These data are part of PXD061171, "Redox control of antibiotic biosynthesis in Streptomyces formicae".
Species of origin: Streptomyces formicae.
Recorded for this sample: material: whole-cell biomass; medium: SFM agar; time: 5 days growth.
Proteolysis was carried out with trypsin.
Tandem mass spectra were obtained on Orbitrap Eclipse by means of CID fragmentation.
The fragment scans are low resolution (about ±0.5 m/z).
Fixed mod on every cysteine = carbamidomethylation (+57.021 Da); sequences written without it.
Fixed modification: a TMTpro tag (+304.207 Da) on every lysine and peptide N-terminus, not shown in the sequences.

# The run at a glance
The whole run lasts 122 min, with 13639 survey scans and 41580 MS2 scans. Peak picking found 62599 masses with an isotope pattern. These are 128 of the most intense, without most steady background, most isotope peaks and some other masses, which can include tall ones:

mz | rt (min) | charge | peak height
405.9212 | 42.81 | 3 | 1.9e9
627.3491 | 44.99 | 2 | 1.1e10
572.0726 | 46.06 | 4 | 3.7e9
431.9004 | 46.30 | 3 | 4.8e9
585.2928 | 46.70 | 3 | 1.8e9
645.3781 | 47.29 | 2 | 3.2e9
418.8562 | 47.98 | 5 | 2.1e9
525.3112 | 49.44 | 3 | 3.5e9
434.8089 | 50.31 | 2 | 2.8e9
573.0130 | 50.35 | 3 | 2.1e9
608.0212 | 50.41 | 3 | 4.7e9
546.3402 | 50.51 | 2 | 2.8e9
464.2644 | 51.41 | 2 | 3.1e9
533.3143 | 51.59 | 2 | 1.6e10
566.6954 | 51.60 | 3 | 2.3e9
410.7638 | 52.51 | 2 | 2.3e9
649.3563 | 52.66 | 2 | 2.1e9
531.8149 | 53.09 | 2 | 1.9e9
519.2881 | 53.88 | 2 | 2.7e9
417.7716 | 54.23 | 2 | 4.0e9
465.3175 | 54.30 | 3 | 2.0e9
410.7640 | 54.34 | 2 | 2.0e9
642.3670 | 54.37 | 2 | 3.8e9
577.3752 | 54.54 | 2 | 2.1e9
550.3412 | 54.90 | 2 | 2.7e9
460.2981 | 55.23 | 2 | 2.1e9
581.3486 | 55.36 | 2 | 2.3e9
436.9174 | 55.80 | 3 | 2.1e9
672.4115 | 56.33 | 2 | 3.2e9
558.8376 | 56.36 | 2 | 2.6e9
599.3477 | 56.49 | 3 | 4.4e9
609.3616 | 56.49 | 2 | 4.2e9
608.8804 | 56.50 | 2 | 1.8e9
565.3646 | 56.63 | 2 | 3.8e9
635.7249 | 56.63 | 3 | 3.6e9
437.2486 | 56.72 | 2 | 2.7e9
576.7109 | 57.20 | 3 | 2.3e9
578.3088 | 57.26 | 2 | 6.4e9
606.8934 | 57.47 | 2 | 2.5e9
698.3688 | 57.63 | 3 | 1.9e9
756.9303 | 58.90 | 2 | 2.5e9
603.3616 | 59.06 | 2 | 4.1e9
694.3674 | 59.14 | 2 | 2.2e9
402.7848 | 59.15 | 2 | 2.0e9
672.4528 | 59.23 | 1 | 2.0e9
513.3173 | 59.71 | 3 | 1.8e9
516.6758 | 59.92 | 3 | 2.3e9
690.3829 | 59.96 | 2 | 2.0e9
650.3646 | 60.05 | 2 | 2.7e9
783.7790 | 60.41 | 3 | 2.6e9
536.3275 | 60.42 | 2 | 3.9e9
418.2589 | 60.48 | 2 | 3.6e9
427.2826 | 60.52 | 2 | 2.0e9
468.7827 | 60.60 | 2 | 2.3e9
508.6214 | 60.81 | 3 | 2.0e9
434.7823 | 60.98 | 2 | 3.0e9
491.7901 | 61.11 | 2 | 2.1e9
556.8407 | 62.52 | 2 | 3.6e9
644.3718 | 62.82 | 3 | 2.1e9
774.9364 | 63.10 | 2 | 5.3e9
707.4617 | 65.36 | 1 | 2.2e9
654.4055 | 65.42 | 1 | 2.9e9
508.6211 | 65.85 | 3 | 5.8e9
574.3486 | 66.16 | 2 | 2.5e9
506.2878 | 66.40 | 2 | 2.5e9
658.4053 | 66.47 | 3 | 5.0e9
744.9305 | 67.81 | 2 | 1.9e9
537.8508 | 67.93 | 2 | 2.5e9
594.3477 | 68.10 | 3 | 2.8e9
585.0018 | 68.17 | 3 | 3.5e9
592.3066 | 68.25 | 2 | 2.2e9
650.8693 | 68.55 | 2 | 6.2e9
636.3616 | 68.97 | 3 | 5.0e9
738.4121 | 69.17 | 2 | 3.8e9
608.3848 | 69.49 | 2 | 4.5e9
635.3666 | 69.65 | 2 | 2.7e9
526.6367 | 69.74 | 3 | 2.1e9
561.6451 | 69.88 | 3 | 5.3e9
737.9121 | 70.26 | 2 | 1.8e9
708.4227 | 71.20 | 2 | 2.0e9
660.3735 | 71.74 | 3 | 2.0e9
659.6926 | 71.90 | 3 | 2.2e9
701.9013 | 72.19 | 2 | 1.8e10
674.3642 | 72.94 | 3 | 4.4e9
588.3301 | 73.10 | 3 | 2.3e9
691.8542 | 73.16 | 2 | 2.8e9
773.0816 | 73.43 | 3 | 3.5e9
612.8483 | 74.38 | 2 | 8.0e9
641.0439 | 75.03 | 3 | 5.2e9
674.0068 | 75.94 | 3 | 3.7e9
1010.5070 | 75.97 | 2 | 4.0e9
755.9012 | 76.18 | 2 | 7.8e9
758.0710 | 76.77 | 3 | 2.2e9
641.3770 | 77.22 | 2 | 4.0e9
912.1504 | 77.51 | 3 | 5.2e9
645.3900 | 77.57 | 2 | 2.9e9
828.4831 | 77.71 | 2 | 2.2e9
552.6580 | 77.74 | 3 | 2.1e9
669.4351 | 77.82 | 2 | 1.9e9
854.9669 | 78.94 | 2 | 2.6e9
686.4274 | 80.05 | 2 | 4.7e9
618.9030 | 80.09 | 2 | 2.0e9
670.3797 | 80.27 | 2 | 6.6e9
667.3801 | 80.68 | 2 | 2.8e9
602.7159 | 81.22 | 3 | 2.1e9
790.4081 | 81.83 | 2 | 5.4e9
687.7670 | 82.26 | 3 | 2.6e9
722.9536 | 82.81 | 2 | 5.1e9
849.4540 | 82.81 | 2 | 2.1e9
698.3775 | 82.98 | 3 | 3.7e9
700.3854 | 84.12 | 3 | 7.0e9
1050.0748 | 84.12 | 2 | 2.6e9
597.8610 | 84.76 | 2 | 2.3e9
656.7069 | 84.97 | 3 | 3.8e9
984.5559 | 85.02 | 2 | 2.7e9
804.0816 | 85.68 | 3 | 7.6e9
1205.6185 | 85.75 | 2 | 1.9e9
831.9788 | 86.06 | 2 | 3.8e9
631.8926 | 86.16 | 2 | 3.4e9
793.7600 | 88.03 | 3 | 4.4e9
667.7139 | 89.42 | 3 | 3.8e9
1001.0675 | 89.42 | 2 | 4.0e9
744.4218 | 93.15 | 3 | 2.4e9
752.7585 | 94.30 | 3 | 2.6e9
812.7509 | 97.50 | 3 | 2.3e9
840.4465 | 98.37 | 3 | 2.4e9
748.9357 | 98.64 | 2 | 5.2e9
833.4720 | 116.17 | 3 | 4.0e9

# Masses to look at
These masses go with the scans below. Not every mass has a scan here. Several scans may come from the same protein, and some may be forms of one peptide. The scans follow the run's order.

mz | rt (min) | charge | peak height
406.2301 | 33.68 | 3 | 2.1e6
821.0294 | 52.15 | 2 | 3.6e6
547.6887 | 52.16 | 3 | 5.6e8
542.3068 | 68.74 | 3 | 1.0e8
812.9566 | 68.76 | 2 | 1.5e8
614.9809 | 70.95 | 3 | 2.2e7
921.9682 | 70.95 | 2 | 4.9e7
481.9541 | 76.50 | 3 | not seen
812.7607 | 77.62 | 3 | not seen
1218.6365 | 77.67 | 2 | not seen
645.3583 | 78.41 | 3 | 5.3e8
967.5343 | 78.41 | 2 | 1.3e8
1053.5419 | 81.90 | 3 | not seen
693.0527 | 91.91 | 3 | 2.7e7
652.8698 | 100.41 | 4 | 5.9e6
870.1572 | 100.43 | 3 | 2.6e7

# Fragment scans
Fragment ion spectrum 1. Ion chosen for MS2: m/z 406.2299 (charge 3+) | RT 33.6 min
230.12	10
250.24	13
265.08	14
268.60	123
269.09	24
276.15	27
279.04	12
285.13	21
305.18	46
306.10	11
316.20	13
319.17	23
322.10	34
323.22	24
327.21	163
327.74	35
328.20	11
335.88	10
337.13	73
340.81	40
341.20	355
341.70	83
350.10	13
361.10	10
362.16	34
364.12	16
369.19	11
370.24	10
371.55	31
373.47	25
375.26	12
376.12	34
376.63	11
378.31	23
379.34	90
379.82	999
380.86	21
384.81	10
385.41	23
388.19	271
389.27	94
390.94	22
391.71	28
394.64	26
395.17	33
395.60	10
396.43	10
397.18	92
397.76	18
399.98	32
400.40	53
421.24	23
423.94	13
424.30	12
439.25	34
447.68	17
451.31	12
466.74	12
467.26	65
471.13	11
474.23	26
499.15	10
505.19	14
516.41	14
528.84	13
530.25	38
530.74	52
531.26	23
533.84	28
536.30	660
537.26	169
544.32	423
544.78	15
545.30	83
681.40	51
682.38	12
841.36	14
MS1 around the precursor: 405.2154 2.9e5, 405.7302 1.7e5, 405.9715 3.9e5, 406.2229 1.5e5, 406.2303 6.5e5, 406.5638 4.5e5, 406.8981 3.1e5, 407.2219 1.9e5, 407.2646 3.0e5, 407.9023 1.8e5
What each peak is: 276.15 y2, 439.25 y3, 536.30 y4, 268.60 y4++, 337.13 y5++, 544.32 b3, 681.40 b4, 341.20 b4++, 537.26 y4 13C, 682.38 b4 13C
Top candidate: APAHPYTR [0.95]
From: Oligopeptide transport system permease protein OppB (KY5_5227, A0A291QFM6)

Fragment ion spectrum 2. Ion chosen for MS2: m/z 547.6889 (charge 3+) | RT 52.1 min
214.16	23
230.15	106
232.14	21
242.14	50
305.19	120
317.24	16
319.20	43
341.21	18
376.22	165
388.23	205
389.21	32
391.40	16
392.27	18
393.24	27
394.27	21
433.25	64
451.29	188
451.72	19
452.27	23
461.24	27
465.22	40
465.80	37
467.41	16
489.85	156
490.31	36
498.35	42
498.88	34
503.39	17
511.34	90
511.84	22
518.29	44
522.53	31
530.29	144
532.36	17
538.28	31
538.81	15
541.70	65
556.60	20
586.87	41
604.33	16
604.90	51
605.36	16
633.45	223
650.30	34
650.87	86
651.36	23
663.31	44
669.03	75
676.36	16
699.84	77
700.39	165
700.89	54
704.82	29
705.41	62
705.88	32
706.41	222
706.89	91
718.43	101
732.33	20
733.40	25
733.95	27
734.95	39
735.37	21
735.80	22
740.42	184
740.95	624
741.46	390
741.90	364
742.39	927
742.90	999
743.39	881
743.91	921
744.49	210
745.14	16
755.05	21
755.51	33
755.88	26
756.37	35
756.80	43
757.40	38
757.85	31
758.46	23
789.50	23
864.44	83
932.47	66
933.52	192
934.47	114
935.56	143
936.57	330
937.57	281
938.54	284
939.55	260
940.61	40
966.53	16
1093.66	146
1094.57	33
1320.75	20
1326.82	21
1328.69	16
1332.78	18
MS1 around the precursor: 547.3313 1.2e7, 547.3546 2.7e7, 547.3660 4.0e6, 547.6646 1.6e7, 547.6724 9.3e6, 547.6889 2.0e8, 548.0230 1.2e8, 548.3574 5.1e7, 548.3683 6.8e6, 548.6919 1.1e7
What each peak is: 451.29 y1, 663.31 y3, 604.90 y5++, 633.45 y6++, 376.22 b1, 489.85 b4++, 1093.66 b5, 530.29 y2-H2O, 518.29 a3, 1094.57 b5 13C
Top candidate: AGLKDPK [0.90]
From: ATP-dependent Clp protease ATP-binding subunit (J4032_02715, A0ABY3WDC2)

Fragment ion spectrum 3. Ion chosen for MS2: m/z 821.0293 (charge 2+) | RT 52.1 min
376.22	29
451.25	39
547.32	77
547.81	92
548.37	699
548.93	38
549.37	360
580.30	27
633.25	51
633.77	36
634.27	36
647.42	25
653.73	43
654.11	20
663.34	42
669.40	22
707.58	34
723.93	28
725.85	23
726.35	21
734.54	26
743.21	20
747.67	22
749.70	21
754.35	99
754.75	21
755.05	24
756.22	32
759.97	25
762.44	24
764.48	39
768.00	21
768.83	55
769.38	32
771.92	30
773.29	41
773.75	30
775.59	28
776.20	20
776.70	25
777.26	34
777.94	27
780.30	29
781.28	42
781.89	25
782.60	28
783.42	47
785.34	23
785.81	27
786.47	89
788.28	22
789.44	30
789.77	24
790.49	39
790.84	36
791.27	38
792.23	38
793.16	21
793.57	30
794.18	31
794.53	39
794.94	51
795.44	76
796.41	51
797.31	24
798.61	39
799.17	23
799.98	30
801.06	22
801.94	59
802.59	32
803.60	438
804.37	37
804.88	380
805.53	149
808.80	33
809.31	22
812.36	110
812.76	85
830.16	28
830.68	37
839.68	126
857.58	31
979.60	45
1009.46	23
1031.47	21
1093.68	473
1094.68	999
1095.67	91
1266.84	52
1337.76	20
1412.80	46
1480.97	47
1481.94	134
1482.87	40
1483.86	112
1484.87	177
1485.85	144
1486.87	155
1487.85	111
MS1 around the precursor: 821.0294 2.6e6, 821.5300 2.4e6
The same neutral mass as scan 2, at another charge and at about the same time. Recurring here: scan 2's b1, b5, y1 and y3.
What each peak is: 451.25 y1, 548.37 y2, 663.34 y3, 376.22 b1, 1093.68 b5, 812.36 parent-H2O++
Top candidate: AGLKDPK [0.90]
From: ATP-dependent Clp protease ATP-binding subunit (J4032_02715, A0ABY3WDC2)

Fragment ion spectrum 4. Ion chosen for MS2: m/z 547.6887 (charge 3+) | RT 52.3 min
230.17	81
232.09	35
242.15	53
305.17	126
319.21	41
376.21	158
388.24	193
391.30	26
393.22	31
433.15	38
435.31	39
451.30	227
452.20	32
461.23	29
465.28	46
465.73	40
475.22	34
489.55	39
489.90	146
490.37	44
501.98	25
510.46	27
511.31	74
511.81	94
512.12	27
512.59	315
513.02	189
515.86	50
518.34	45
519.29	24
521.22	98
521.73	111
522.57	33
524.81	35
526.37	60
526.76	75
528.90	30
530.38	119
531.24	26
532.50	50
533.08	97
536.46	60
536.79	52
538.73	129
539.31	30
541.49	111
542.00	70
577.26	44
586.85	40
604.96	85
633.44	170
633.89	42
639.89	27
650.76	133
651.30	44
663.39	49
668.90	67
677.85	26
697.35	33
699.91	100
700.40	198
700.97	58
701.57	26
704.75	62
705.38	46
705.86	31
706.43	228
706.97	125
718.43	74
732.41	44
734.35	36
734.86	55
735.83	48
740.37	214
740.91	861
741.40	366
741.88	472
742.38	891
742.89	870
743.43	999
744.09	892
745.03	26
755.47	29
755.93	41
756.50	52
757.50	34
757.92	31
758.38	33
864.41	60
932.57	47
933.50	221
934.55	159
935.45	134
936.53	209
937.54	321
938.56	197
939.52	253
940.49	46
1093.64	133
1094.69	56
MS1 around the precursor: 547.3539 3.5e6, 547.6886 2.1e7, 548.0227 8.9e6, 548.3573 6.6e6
Same neutral mass as scan 3, at another charge and at about the same time. Recurring here: scan 3's b1, b5, y1 and y3.
What each peak is: 451.30 y1, 663.39 y3, 604.96 y5++, 633.44 y6++, 376.21 b1, 489.90 b4++, 1093.64 b5, 530.38 y2-H2O, 518.34 a3, 452.20 y1 13C, 531.24 y2-H2O 13C, 1094.69 b5 13C
Top candidate: AGLKDPK [0.90]
From: ATP-dependent Clp protease ATP-binding subunit (J4032_02715, A0ABY3WDC2)

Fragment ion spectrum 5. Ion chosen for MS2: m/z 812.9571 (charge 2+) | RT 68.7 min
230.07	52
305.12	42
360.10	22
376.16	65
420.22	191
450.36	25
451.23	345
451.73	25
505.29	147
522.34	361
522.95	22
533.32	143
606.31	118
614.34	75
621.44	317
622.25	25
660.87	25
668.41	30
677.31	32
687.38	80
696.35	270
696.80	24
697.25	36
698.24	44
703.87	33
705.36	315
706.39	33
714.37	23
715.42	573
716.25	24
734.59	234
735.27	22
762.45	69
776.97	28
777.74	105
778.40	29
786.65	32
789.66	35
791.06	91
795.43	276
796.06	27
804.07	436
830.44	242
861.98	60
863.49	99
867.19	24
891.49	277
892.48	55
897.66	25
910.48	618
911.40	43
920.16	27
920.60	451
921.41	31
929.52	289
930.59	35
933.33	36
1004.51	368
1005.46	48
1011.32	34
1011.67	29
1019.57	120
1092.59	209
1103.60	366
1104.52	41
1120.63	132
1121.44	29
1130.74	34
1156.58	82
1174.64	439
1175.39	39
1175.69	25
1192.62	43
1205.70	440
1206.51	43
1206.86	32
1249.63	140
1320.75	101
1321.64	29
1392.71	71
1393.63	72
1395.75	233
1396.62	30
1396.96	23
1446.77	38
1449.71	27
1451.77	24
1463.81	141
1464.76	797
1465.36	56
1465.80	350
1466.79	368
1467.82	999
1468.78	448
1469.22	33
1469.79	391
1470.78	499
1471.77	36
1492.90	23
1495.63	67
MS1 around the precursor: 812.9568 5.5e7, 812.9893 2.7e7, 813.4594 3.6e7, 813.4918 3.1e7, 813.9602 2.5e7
What each peak is: 451.23 y1, 614.34 y2, 715.42 y3, 830.44 y4, 929.52 y5, 1092.59 y6, 1205.70 y7, 420.22 b1, 533.32 b2, 696.35 b3, 795.43 b4, 910.48 b5, 1011.67 b6, 1174.64 b7, 1156.58 b7-H2O, 505.29 a2, 668.41 a3, 804.07 parent-H2O++, 716.25 y3 13C, 911.40 b5 13C, 930.59 y5 13C, 1206.51 y7 13C
Top candidate: DLYVDTYK [0.99]
From: Oxidoreductase of aldo/keto reductase family, subgroup 1 (KY5_6893c, A0A291QJL5)

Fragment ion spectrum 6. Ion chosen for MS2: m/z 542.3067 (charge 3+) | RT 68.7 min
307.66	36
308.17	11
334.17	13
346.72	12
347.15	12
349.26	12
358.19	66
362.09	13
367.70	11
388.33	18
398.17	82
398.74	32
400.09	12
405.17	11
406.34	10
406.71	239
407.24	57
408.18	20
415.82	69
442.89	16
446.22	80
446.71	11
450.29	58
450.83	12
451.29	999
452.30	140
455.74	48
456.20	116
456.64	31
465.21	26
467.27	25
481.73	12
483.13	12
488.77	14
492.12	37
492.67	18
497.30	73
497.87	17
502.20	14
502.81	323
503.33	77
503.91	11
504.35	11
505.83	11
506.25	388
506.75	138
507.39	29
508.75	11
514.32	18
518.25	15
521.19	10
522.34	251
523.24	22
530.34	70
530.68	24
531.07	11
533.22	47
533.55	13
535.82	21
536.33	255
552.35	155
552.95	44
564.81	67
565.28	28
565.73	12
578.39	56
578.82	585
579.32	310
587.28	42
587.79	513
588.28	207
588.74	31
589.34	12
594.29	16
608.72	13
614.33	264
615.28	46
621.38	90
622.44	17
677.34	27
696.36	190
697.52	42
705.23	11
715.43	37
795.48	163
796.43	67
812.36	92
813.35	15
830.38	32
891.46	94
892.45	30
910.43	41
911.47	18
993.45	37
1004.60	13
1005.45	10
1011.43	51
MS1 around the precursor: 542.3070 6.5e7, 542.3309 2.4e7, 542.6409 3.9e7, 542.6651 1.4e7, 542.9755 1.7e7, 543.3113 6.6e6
Same neutral mass as scan 5, at another charge and at about the same time. Recurring here: that scan's b3, b4, b5, b6, y1, y2, y3 and y4.
What each peak is: 451.29 y1, 614.33 y2, 715.43 y3, 830.38 y4, 415.82 y4++, 465.21 y5++, 533.22 b2, 696.36 b3, 795.48 b4, 398.17 b4++, 910.43 b5, 455.74 b5++, 1011.43 b6, 506.25 b6++, 587.79 b7++, 812.36 y4-H2O, 406.71 y4-H2O++, 578.82 b7-H2O++, 536.33 parent-H2O+++, 452.30 y1 13C, 615.28 y2 13C, 697.52 b3 13C, 796.43 b4 13C, 813.35 y4-H2O 13C, 911.47 b5 13C
Top candidate: DLYVDTYK [0.99]
From: Oxidoreductase of aldo/keto reductase family, subgroup 1 (KY5_6893c, A0A291QJL5)

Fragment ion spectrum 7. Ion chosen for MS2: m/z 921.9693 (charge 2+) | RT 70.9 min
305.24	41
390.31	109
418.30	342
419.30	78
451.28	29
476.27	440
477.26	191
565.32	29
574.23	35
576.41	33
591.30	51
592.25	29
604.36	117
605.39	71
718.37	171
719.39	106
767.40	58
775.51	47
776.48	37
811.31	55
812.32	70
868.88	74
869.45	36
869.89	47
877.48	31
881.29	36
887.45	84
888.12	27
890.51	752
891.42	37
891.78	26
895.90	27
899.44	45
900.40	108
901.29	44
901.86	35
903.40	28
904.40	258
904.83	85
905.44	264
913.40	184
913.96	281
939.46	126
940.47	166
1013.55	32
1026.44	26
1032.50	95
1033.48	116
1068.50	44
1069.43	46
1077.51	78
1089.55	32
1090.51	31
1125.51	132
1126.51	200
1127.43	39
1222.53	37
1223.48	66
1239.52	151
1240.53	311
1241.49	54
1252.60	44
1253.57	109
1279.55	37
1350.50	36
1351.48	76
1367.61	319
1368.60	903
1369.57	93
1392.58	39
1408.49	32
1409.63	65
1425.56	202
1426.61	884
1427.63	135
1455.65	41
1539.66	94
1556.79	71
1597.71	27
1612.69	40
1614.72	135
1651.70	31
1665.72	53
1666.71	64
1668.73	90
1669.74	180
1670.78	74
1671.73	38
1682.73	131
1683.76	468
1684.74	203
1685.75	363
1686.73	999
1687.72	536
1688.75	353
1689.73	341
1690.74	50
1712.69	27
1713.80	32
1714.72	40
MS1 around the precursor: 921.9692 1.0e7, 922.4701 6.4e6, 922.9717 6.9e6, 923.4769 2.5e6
What each peak is: 476.27 y4, 591.30 y5, 811.31 y7, 939.46 y8, 1068.50 y9, 1125.51 y10, 1239.52 y11, 1425.56 y12, 418.30 b1, 604.36 b2, 718.37 b3, 775.51 b4, 904.40 b5, 1032.50 b6, 1089.55 b7, 1252.60 b8, 1367.61 b9, 1668.73 b12, 574.23 y5-NH3, 1222.53 y11-NH3, 1408.49 y12-NH3, 887.45 b5-NH3, 1350.50 b9-NH3, 1651.70 b12-NH3, 390.31 a1, 576.41 a2, 419.30 b1 13C, 477.26 y4 13C
Top candidate: LWNGEQGYDSTLR [0.99]
From: Oxidoreductase of aldo/keto reductase family, subgroup 1 (KY5_6893c, A0A291QJL5)

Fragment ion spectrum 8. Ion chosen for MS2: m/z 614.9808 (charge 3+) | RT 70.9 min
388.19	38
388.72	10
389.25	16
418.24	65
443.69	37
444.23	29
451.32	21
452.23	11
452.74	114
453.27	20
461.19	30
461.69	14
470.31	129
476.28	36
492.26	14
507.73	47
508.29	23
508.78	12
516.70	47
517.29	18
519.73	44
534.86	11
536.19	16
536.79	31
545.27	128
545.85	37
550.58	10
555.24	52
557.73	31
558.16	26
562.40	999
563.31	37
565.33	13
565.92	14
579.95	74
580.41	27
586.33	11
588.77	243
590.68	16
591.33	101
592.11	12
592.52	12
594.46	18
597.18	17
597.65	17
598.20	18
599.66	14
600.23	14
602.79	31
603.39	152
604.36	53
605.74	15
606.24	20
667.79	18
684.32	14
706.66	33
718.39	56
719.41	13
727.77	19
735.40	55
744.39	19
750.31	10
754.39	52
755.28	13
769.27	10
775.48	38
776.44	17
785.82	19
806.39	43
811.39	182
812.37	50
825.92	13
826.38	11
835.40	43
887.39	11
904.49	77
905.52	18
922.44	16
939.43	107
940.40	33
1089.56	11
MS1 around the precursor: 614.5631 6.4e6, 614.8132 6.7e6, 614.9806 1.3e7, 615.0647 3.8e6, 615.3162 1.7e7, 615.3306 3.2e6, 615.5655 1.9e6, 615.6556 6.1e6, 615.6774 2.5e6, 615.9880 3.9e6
The same neutral mass as scan 7, in a different charge state and at about the same time. Shared peaks include that scan's b1, b3, b4, b5, y4, y5, y7 and y8.
What each peak is: 476.28 y4, 591.33 y5, 754.39 y6, 811.39 y7, 939.43 y8, 470.31 y8++, 418.24 b1, 718.39 b3, 775.48 b4, 904.49 b5, 452.74 b5++, 545.27 b7++, 507.73 b6-H2O++, 719.41 b3 13C, 755.28 y6 13C, 776.44 b4 13C, 812.37 y7 13C, 905.52 b5 13C, 940.40 y8 13C
Top candidate: LWNGEQGYDSTLR [0.99]
From: Oxidoreductase of aldo/keto reductase family, subgroup 1 (KY5_6893c, A0A291QJL5)

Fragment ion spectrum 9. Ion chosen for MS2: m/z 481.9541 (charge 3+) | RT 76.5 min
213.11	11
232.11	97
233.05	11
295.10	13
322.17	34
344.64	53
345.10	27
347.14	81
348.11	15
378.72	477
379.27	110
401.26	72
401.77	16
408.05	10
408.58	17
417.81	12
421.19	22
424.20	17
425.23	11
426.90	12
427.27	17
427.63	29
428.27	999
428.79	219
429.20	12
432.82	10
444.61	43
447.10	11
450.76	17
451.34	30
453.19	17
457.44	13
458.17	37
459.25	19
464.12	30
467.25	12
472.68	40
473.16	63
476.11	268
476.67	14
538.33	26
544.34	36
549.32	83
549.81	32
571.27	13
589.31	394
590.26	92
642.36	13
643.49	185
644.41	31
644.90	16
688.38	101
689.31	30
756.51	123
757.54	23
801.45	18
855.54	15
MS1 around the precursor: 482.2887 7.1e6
What each peak is: 232.11 y2, 347.14 y3, 589.31 y5, 688.38 y6, 344.64 y6++, 401.26 y7++, 473.16 b2, 544.34 b3, 643.49 b4, 756.51 b5, 378.72 b5++, 428.27 b6++, 549.32 b8++, 458.17 y4-H2O, 590.26 y5 13C, 644.41 b4 13C, 689.31 y6 13C, 757.54 b5 13C
Top candidate: APAVLVLEDGR [0.99]
From: Carbamoyl phosphate synthase small chain (carA, A0A291Q454)

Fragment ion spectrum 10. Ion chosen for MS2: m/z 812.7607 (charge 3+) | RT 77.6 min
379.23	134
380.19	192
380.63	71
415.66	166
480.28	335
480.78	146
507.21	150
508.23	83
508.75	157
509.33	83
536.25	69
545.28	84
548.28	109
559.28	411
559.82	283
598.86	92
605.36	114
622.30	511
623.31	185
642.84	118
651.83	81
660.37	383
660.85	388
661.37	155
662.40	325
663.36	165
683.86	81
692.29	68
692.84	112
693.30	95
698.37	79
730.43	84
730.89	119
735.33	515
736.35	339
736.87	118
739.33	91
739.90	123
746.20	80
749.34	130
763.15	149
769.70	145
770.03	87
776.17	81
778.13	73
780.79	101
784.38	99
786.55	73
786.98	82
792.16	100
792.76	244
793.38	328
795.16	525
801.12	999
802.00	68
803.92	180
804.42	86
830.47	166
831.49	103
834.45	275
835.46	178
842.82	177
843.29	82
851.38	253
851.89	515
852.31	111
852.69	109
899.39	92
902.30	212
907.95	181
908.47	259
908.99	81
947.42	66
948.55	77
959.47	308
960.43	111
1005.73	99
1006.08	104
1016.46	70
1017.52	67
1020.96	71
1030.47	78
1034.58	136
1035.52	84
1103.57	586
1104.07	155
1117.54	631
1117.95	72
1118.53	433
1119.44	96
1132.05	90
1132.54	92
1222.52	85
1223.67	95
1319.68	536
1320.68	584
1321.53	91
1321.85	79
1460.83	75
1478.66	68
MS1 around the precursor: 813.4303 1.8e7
What each peak is: 379.23 y3, 507.21 y4, 622.30 y5, 735.33 y6, 834.45 y7, 947.42 y8, 1034.58 y9, 1319.68 y12, 660.85 y12++, 739.33 y14++, 803.92 y15++, 548.28 b3, 605.36 b4, 662.40 b5, 830.47 b7, 959.47 b8, 480.28 b8++, 1117.54 b10, 851.89 b16++, 1103.57 b20++, 1132.05 b21++, 1460.83 y14-NH3, 598.86 b11-H2O++, 692.84 b13-H2O++, 623.31 y5 13C, 663.36 b5 13C, 831.49 b7 13C, 835.46 y7 13C, 960.43 b8 13C, 1035.52 y9 13C
Top candidate: ATAGGPAEGTPSTSLVLDQFGR [0.99]
From: ATP-dependent Clp protease ATP-binding subunit (J4032_02715, A0ABY3WDC2)

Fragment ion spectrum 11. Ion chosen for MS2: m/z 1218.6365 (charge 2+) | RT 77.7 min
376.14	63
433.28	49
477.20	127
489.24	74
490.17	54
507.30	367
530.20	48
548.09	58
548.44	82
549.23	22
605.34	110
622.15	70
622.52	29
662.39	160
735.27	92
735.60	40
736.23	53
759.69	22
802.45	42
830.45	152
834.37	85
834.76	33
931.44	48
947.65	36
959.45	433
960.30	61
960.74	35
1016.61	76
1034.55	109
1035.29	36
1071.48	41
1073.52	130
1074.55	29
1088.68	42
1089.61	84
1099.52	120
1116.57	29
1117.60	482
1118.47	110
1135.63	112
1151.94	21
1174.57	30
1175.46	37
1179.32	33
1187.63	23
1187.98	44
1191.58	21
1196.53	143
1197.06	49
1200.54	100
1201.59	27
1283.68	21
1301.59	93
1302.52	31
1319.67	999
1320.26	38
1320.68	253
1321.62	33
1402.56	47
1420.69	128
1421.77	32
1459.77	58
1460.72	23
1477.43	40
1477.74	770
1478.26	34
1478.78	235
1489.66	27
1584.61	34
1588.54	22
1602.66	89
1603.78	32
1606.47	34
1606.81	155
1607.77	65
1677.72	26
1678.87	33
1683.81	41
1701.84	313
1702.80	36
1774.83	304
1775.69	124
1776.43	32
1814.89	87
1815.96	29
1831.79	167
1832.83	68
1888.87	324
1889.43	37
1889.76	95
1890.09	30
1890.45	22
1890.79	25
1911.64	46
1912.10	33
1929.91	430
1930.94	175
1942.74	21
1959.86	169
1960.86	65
The same neutral mass as scan 10, in a different charge state and at about the same time. Recurring here: scan 10's b8, b10, y4, y5, y6, y7, y9 and y12.
What each peak is: 507.30 y4, 622.15 y5, 735.27 y6, 834.37 y7, 1034.55 y9, 1135.63 y10, 1319.67 y12, 1420.69 y13, 1477.74 y14, 1606.81 y15, 1677.72 y16, 1774.83 y17, 1831.79 y18, 1888.87 y19, 1959.86 y20, 376.14 b1, 477.20 b2, 548.44 b3, 605.34 b4, 662.39 b5, 830.45 b7, 959.45 b8, 1117.60 b10, 1301.59 b12, 1489.66 b14, 1602.66 b15, 1701.84 b16, 1929.91 b18, 489.24 y4-H2O, 1459.77 y14-H2O, 530.20 b3-H2O, 1099.52 b10-H2O, 1196.53 b11-H2O, 1283.68 b12-H2O, 1683.81 b16-H2O, 1912.10 b18-H2O, 802.45 a7, 931.44 a8, 1089.61 a10, 1814.89 b17 or y18-NH3, 960.30 b8 13C, 1118.47 b10 13C, 1302.52 b12 13C, 1421.77 y13 13C, 1603.78 b15 13C, 1607.77 y15 13C, 1702.80 b16 13C, 1775.69 y17 13C, 1832.83 y18 13C, 1930.94 b18 13C, 1960.86 y20 13C
Top candidate: ATAGGPAEGTPSTSLVLDQFGR [0.99]
From: ATP-dependent Clp protease ATP-binding subunit (J4032_02715, A0ABY3WDC2)

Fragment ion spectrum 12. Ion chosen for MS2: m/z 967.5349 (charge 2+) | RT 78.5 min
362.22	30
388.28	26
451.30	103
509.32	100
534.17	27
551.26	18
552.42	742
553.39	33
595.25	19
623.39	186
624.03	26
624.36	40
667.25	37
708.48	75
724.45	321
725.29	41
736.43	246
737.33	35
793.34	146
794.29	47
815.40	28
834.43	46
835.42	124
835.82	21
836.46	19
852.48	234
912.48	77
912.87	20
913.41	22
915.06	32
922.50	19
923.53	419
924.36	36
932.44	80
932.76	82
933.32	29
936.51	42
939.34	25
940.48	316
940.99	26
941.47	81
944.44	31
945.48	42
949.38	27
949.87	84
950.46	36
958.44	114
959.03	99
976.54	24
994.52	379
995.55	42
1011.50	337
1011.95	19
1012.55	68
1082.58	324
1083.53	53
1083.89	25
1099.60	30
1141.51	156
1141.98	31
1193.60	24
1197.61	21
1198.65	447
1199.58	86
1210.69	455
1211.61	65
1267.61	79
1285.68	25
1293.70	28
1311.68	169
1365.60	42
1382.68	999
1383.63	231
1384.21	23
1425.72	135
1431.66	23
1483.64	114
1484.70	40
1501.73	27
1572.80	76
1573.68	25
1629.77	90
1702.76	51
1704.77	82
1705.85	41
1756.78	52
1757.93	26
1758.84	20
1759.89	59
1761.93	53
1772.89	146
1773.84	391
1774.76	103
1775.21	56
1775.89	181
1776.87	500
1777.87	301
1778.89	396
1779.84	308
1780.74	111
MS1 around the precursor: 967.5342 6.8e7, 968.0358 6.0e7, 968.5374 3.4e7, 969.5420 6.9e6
What each peak is: 451.30 y1, 552.42 y2, 667.25 y3, 724.45 y4, 852.48 y5, 923.53 y6, 994.52 y7, 1141.51 y8, 1198.65 y9, 1311.68 y10, 1425.72 y11, 1572.80 y12, 362.22 b1, 509.32 b2, 623.39 b3, 736.43 b4, 793.34 b5, 940.48 b6, 1011.50 b7, 1082.58 b8, 1210.69 b9, 1267.61 b10, 1382.68 b11, 1483.64 b12, 834.43 y5-H2O, 835.42 y5-NH3, 976.54 y7-H2O, 1293.70 y10-H2O, 922.50 b6-H2O, 1193.60 b9-NH3, 1365.60 b11-NH3, 595.25 a3, 708.48 a4, 912.48 a6, 958.44 parent-H2O++, 553.39 y2 13C, 725.29 y4 13C, 737.33 b4 13C, 794.29 b5 13C, 924.36 y6 13C, 995.55 y7 13C, 1083.53 b8 13C, 1199.58 y9 13C, 1211.61 b9 13C, 1383.63 b11 13C, 1484.70 b12 13C, 1573.68 y12 13C
Top candidate: GFNLGFAAQGDTK [0.99]
From: ATP-dependent Clp protease ATP-binding subunit (J4032_02715, A0ABY3WDC2)

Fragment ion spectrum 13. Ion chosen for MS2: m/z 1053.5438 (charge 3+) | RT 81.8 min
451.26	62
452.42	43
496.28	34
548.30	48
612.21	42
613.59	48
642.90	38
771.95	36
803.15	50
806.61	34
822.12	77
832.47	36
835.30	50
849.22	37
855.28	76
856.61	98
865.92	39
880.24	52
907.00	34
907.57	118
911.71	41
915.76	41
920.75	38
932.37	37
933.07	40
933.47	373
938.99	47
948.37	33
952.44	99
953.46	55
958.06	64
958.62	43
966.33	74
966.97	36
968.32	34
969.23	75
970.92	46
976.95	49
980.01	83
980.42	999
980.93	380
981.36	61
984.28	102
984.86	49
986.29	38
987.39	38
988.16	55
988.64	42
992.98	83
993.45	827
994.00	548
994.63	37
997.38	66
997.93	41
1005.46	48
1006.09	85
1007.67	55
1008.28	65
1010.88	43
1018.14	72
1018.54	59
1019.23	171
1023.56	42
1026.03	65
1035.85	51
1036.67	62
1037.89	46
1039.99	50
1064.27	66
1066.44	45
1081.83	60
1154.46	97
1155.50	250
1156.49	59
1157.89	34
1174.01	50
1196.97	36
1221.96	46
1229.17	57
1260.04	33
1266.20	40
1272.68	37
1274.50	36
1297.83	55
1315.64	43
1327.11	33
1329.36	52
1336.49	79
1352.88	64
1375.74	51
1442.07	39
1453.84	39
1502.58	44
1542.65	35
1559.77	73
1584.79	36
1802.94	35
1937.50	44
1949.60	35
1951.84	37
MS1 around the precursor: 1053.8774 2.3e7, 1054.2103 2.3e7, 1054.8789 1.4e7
What each peak is: -
Top candidate: no reliable match

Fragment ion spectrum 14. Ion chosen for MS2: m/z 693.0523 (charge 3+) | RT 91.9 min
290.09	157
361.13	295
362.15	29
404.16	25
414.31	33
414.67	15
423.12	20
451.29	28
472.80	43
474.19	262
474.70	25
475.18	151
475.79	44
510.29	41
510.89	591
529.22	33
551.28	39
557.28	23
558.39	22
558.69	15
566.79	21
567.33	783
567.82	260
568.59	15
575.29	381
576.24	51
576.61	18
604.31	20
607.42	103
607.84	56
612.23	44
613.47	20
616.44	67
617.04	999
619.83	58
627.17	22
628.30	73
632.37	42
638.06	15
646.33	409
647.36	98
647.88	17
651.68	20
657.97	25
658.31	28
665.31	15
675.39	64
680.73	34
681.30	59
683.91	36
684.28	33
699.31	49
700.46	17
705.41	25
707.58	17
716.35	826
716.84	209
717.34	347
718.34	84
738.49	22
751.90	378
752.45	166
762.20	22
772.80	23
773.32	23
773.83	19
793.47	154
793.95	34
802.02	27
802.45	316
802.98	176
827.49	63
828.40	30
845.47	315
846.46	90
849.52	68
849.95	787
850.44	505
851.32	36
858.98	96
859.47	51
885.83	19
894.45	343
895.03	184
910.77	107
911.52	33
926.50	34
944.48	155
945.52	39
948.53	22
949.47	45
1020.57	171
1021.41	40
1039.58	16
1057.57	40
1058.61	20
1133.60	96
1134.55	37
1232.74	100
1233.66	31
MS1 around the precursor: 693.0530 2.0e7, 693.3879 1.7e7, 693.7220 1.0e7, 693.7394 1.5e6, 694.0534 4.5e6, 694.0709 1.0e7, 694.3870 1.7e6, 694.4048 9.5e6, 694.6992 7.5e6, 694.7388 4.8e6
What each peak is: 290.09 y2, 361.13 y3, 474.19 y4, 575.29 y5, 646.33 y6, 717.34 y7, 845.47 y8, 944.48 y9, 472.80 y9++, 1057.57 y10, 404.16 b1, 604.31 b3, 705.41 b4, 949.47 b6, 1020.57 b7, 510.89 b7++, 1133.60 b8, 567.33 b8++, 1232.74 b9, 617.04 b9++, 716.35 b11++, 751.90 b12++, 858.98 b14++, 894.45 b15++, 557.28 y5-H2O, 628.30 y6-H2O, 699.31 y7-H2O, 926.50 y9-H2O, 793.47 b13-H2O++, 849.95 b14-H2O++, 802.45 b13++ or b5-H2O, 362.15 y3 13C, 576.24 y5 13C, 647.36 y6 13C, 700.46 y7-H2O 13C, 718.34 y7 13C, 846.46 y8 13C, 945.52 y9 13C, 1021.41 b7 13C, 1058.61 y10 13C, 1134.55 b8 13C, 1233.66 b9 13C
Top candidate: VSITDEALVQAATLADR [0.99]
From: ATP-dependent Clp protease ATP-binding subunit (J4032_02715, A0ABY3WDC2)

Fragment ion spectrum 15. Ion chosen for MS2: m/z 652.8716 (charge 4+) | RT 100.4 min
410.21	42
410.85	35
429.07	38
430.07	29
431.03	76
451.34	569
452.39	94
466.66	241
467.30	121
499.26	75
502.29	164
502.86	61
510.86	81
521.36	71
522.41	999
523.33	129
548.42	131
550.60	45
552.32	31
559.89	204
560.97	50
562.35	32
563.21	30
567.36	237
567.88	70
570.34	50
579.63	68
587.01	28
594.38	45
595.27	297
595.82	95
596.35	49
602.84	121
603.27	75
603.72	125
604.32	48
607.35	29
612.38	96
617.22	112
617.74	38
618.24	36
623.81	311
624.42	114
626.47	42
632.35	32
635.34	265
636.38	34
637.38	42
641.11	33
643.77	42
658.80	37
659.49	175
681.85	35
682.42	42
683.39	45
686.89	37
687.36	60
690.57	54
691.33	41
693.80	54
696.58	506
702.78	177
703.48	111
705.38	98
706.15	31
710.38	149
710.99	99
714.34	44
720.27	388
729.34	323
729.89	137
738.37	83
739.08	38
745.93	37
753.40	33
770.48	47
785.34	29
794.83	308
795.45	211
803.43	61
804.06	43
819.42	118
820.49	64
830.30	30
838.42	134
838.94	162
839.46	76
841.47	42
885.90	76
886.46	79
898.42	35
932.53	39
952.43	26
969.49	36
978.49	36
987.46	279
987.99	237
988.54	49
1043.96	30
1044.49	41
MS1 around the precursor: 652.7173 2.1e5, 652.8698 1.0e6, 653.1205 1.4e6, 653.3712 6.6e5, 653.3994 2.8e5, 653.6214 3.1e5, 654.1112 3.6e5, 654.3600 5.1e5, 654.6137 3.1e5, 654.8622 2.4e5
What each peak is: 451.34 y1, 522.41 y2, 635.34 y3, 510.86 y7++, 567.36 y8++, 710.38 y12++, 562.35 b2, 819.42 b4, 932.53 b5, 623.81 b9++, 659.49 b10++, 702.78 b11++, 738.37 b12++, 794.83 b13++, 838.42 b14++, 987.46 b17++, 729.34 b12-H2O++, 452.39 y1 13C, 523.33 y2 13C, 636.38 y3 13C
Top candidate: AWEQIADAGASALSLNAIAK [0.99]
From: Transcriptional regulator, TetR family (KY5_0805, A0A291Q2S7)

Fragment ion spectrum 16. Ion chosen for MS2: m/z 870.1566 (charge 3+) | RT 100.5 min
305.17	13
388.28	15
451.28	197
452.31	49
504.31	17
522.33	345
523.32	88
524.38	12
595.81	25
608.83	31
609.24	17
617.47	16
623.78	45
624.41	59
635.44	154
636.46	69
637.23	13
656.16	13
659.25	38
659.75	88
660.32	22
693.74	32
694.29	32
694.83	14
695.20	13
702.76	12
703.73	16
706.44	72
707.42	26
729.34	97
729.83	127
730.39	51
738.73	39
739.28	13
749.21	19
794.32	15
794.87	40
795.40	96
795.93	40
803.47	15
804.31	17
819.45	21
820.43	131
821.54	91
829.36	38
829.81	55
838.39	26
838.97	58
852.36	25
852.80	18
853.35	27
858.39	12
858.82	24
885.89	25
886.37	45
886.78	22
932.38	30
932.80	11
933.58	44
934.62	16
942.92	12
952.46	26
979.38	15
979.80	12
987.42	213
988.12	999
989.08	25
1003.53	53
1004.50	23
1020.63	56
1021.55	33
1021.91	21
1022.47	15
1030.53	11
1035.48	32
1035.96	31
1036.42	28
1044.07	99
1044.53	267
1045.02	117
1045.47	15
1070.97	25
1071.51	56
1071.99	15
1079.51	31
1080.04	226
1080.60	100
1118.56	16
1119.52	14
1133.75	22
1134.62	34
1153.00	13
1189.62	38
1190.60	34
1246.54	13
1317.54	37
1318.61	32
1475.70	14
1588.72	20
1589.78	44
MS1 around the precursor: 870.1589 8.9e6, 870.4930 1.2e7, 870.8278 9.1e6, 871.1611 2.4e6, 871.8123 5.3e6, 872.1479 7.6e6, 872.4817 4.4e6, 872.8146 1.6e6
The same neutral mass as scan 15, at another charge and at about the same time. The peaks in common include that scan's b4, b5, b10++, b14++, b17++, y1, y2 and y3.
What each peak is: 451.28 y1, 522.33 y2, 635.44 y3, 706.44 y4, 820.43 y5, 933.58 y6, 1020.63 y7, 1133.75 y8, 819.45 b4, 932.38 b5, 1003.53 b6, 1189.62 b8, 1317.54 b10, 659.75 b10++, 1475.70 b12, 1588.72 b13, 795.40 b13++, 838.39 b14++, 987.42 b17++, 1044.53 b18++, 1080.04 b19++, 729.34 b12-H2O++, 829.36 b14-H2O++, 452.31 y1 13C, 523.32 y2 13C, 636.46 y3 13C, 707.42 y4 13C, 934.62 y6 13C, 1004.50 b6 13C, 1021.55 y7 13C, 1190.60 b8 13C, 1318.61 b10 13C
Top candidate: AWEQIADAGASALSLNAIAK [0.99]
From: Transcriptional regulator, TetR family (KY5_0805, A0A291Q2S7)

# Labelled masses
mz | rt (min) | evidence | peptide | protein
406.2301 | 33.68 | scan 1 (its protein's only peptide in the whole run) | APAHPYTR | Oligopeptide transport system permease protein OppB (A0A291QFM6) (rests on one peptide)
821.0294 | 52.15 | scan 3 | AGLKDPK | ATP-dependent Clp protease ATP-binding subunit (A0ABY3WDC2)
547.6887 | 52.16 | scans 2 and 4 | AGLKDPK | ATP-dependent Clp protease ATP-binding subunit (A0ABY3WDC2)
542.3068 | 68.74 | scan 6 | DLYVDTYK | Oxidoreductase of aldo/keto reductase family, subgroup 1 (A0A291QJL5)
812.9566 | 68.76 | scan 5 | DLYVDTYK | Oxidoreductase of aldo/keto reductase family, subgroup 1 (A0A291QJL5)
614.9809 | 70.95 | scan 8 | LWNGEQGYDSTLR | Oxidoreductase of aldo/keto reductase family, subgroup 1 (A0A291QJL5)
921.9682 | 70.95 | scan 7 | LWNGEQGYDSTLR | Oxidoreductase of aldo/keto reductase family, subgroup 1 (A0A291QJL5)
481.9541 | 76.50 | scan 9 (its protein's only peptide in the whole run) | APAVLVLEDGR | carA (rests on one peptide)
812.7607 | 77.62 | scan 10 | ATAGGPAEGTPSTSLVLDQFGR | ATP-dependent Clp protease ATP-binding subunit (A0ABY3WDC2)
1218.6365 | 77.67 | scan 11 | ATAGGPAEGTPSTSLVLDQFGR | ATP-dependent Clp protease ATP-binding subunit (A0ABY3WDC2)
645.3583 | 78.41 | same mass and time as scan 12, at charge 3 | GFNLGFAAQGDTK | ATP-dependent Clp protease ATP-binding subunit (A0ABY3WDC2)
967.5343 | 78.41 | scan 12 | GFNLGFAAQGDTK | ATP-dependent Clp protease ATP-binding subunit (A0ABY3WDC2)
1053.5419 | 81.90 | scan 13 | unlabelled | -
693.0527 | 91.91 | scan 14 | VSITDEALVQAATLADR | ATP-dependent Clp protease ATP-binding subunit (A0ABY3WDC2)
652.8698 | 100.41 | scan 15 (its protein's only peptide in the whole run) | AWEQIADAGASALSLNAIAK | Transcriptional regulator, TetR family (A0A291Q2S7) (rests on one peptide)
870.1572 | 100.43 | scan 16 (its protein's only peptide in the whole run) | AWEQIADAGASALSLNAIAK | Transcriptional regulator, TetR family (A0A291Q2S7) (rests on one peptide)

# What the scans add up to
- Scans 2, 3, 4, 10, 11, 12 and 14: 4 peptides of ATP-dependent Clp protease ATP-binding subunit (J4032_02715, A0ABY3WDC2). These scans cover residues 152-173, 369-385, 534-540 and 673-685 of its 843 residues.
- Scans 5, 6, 7 and 8: 2 peptides of Oxidoreductase of aldo/keto reductase family, subgroup 1 (KY5_6893c, A0A291QJL5). These scans cover residues 77-89 and 116-123 of its 277 residues.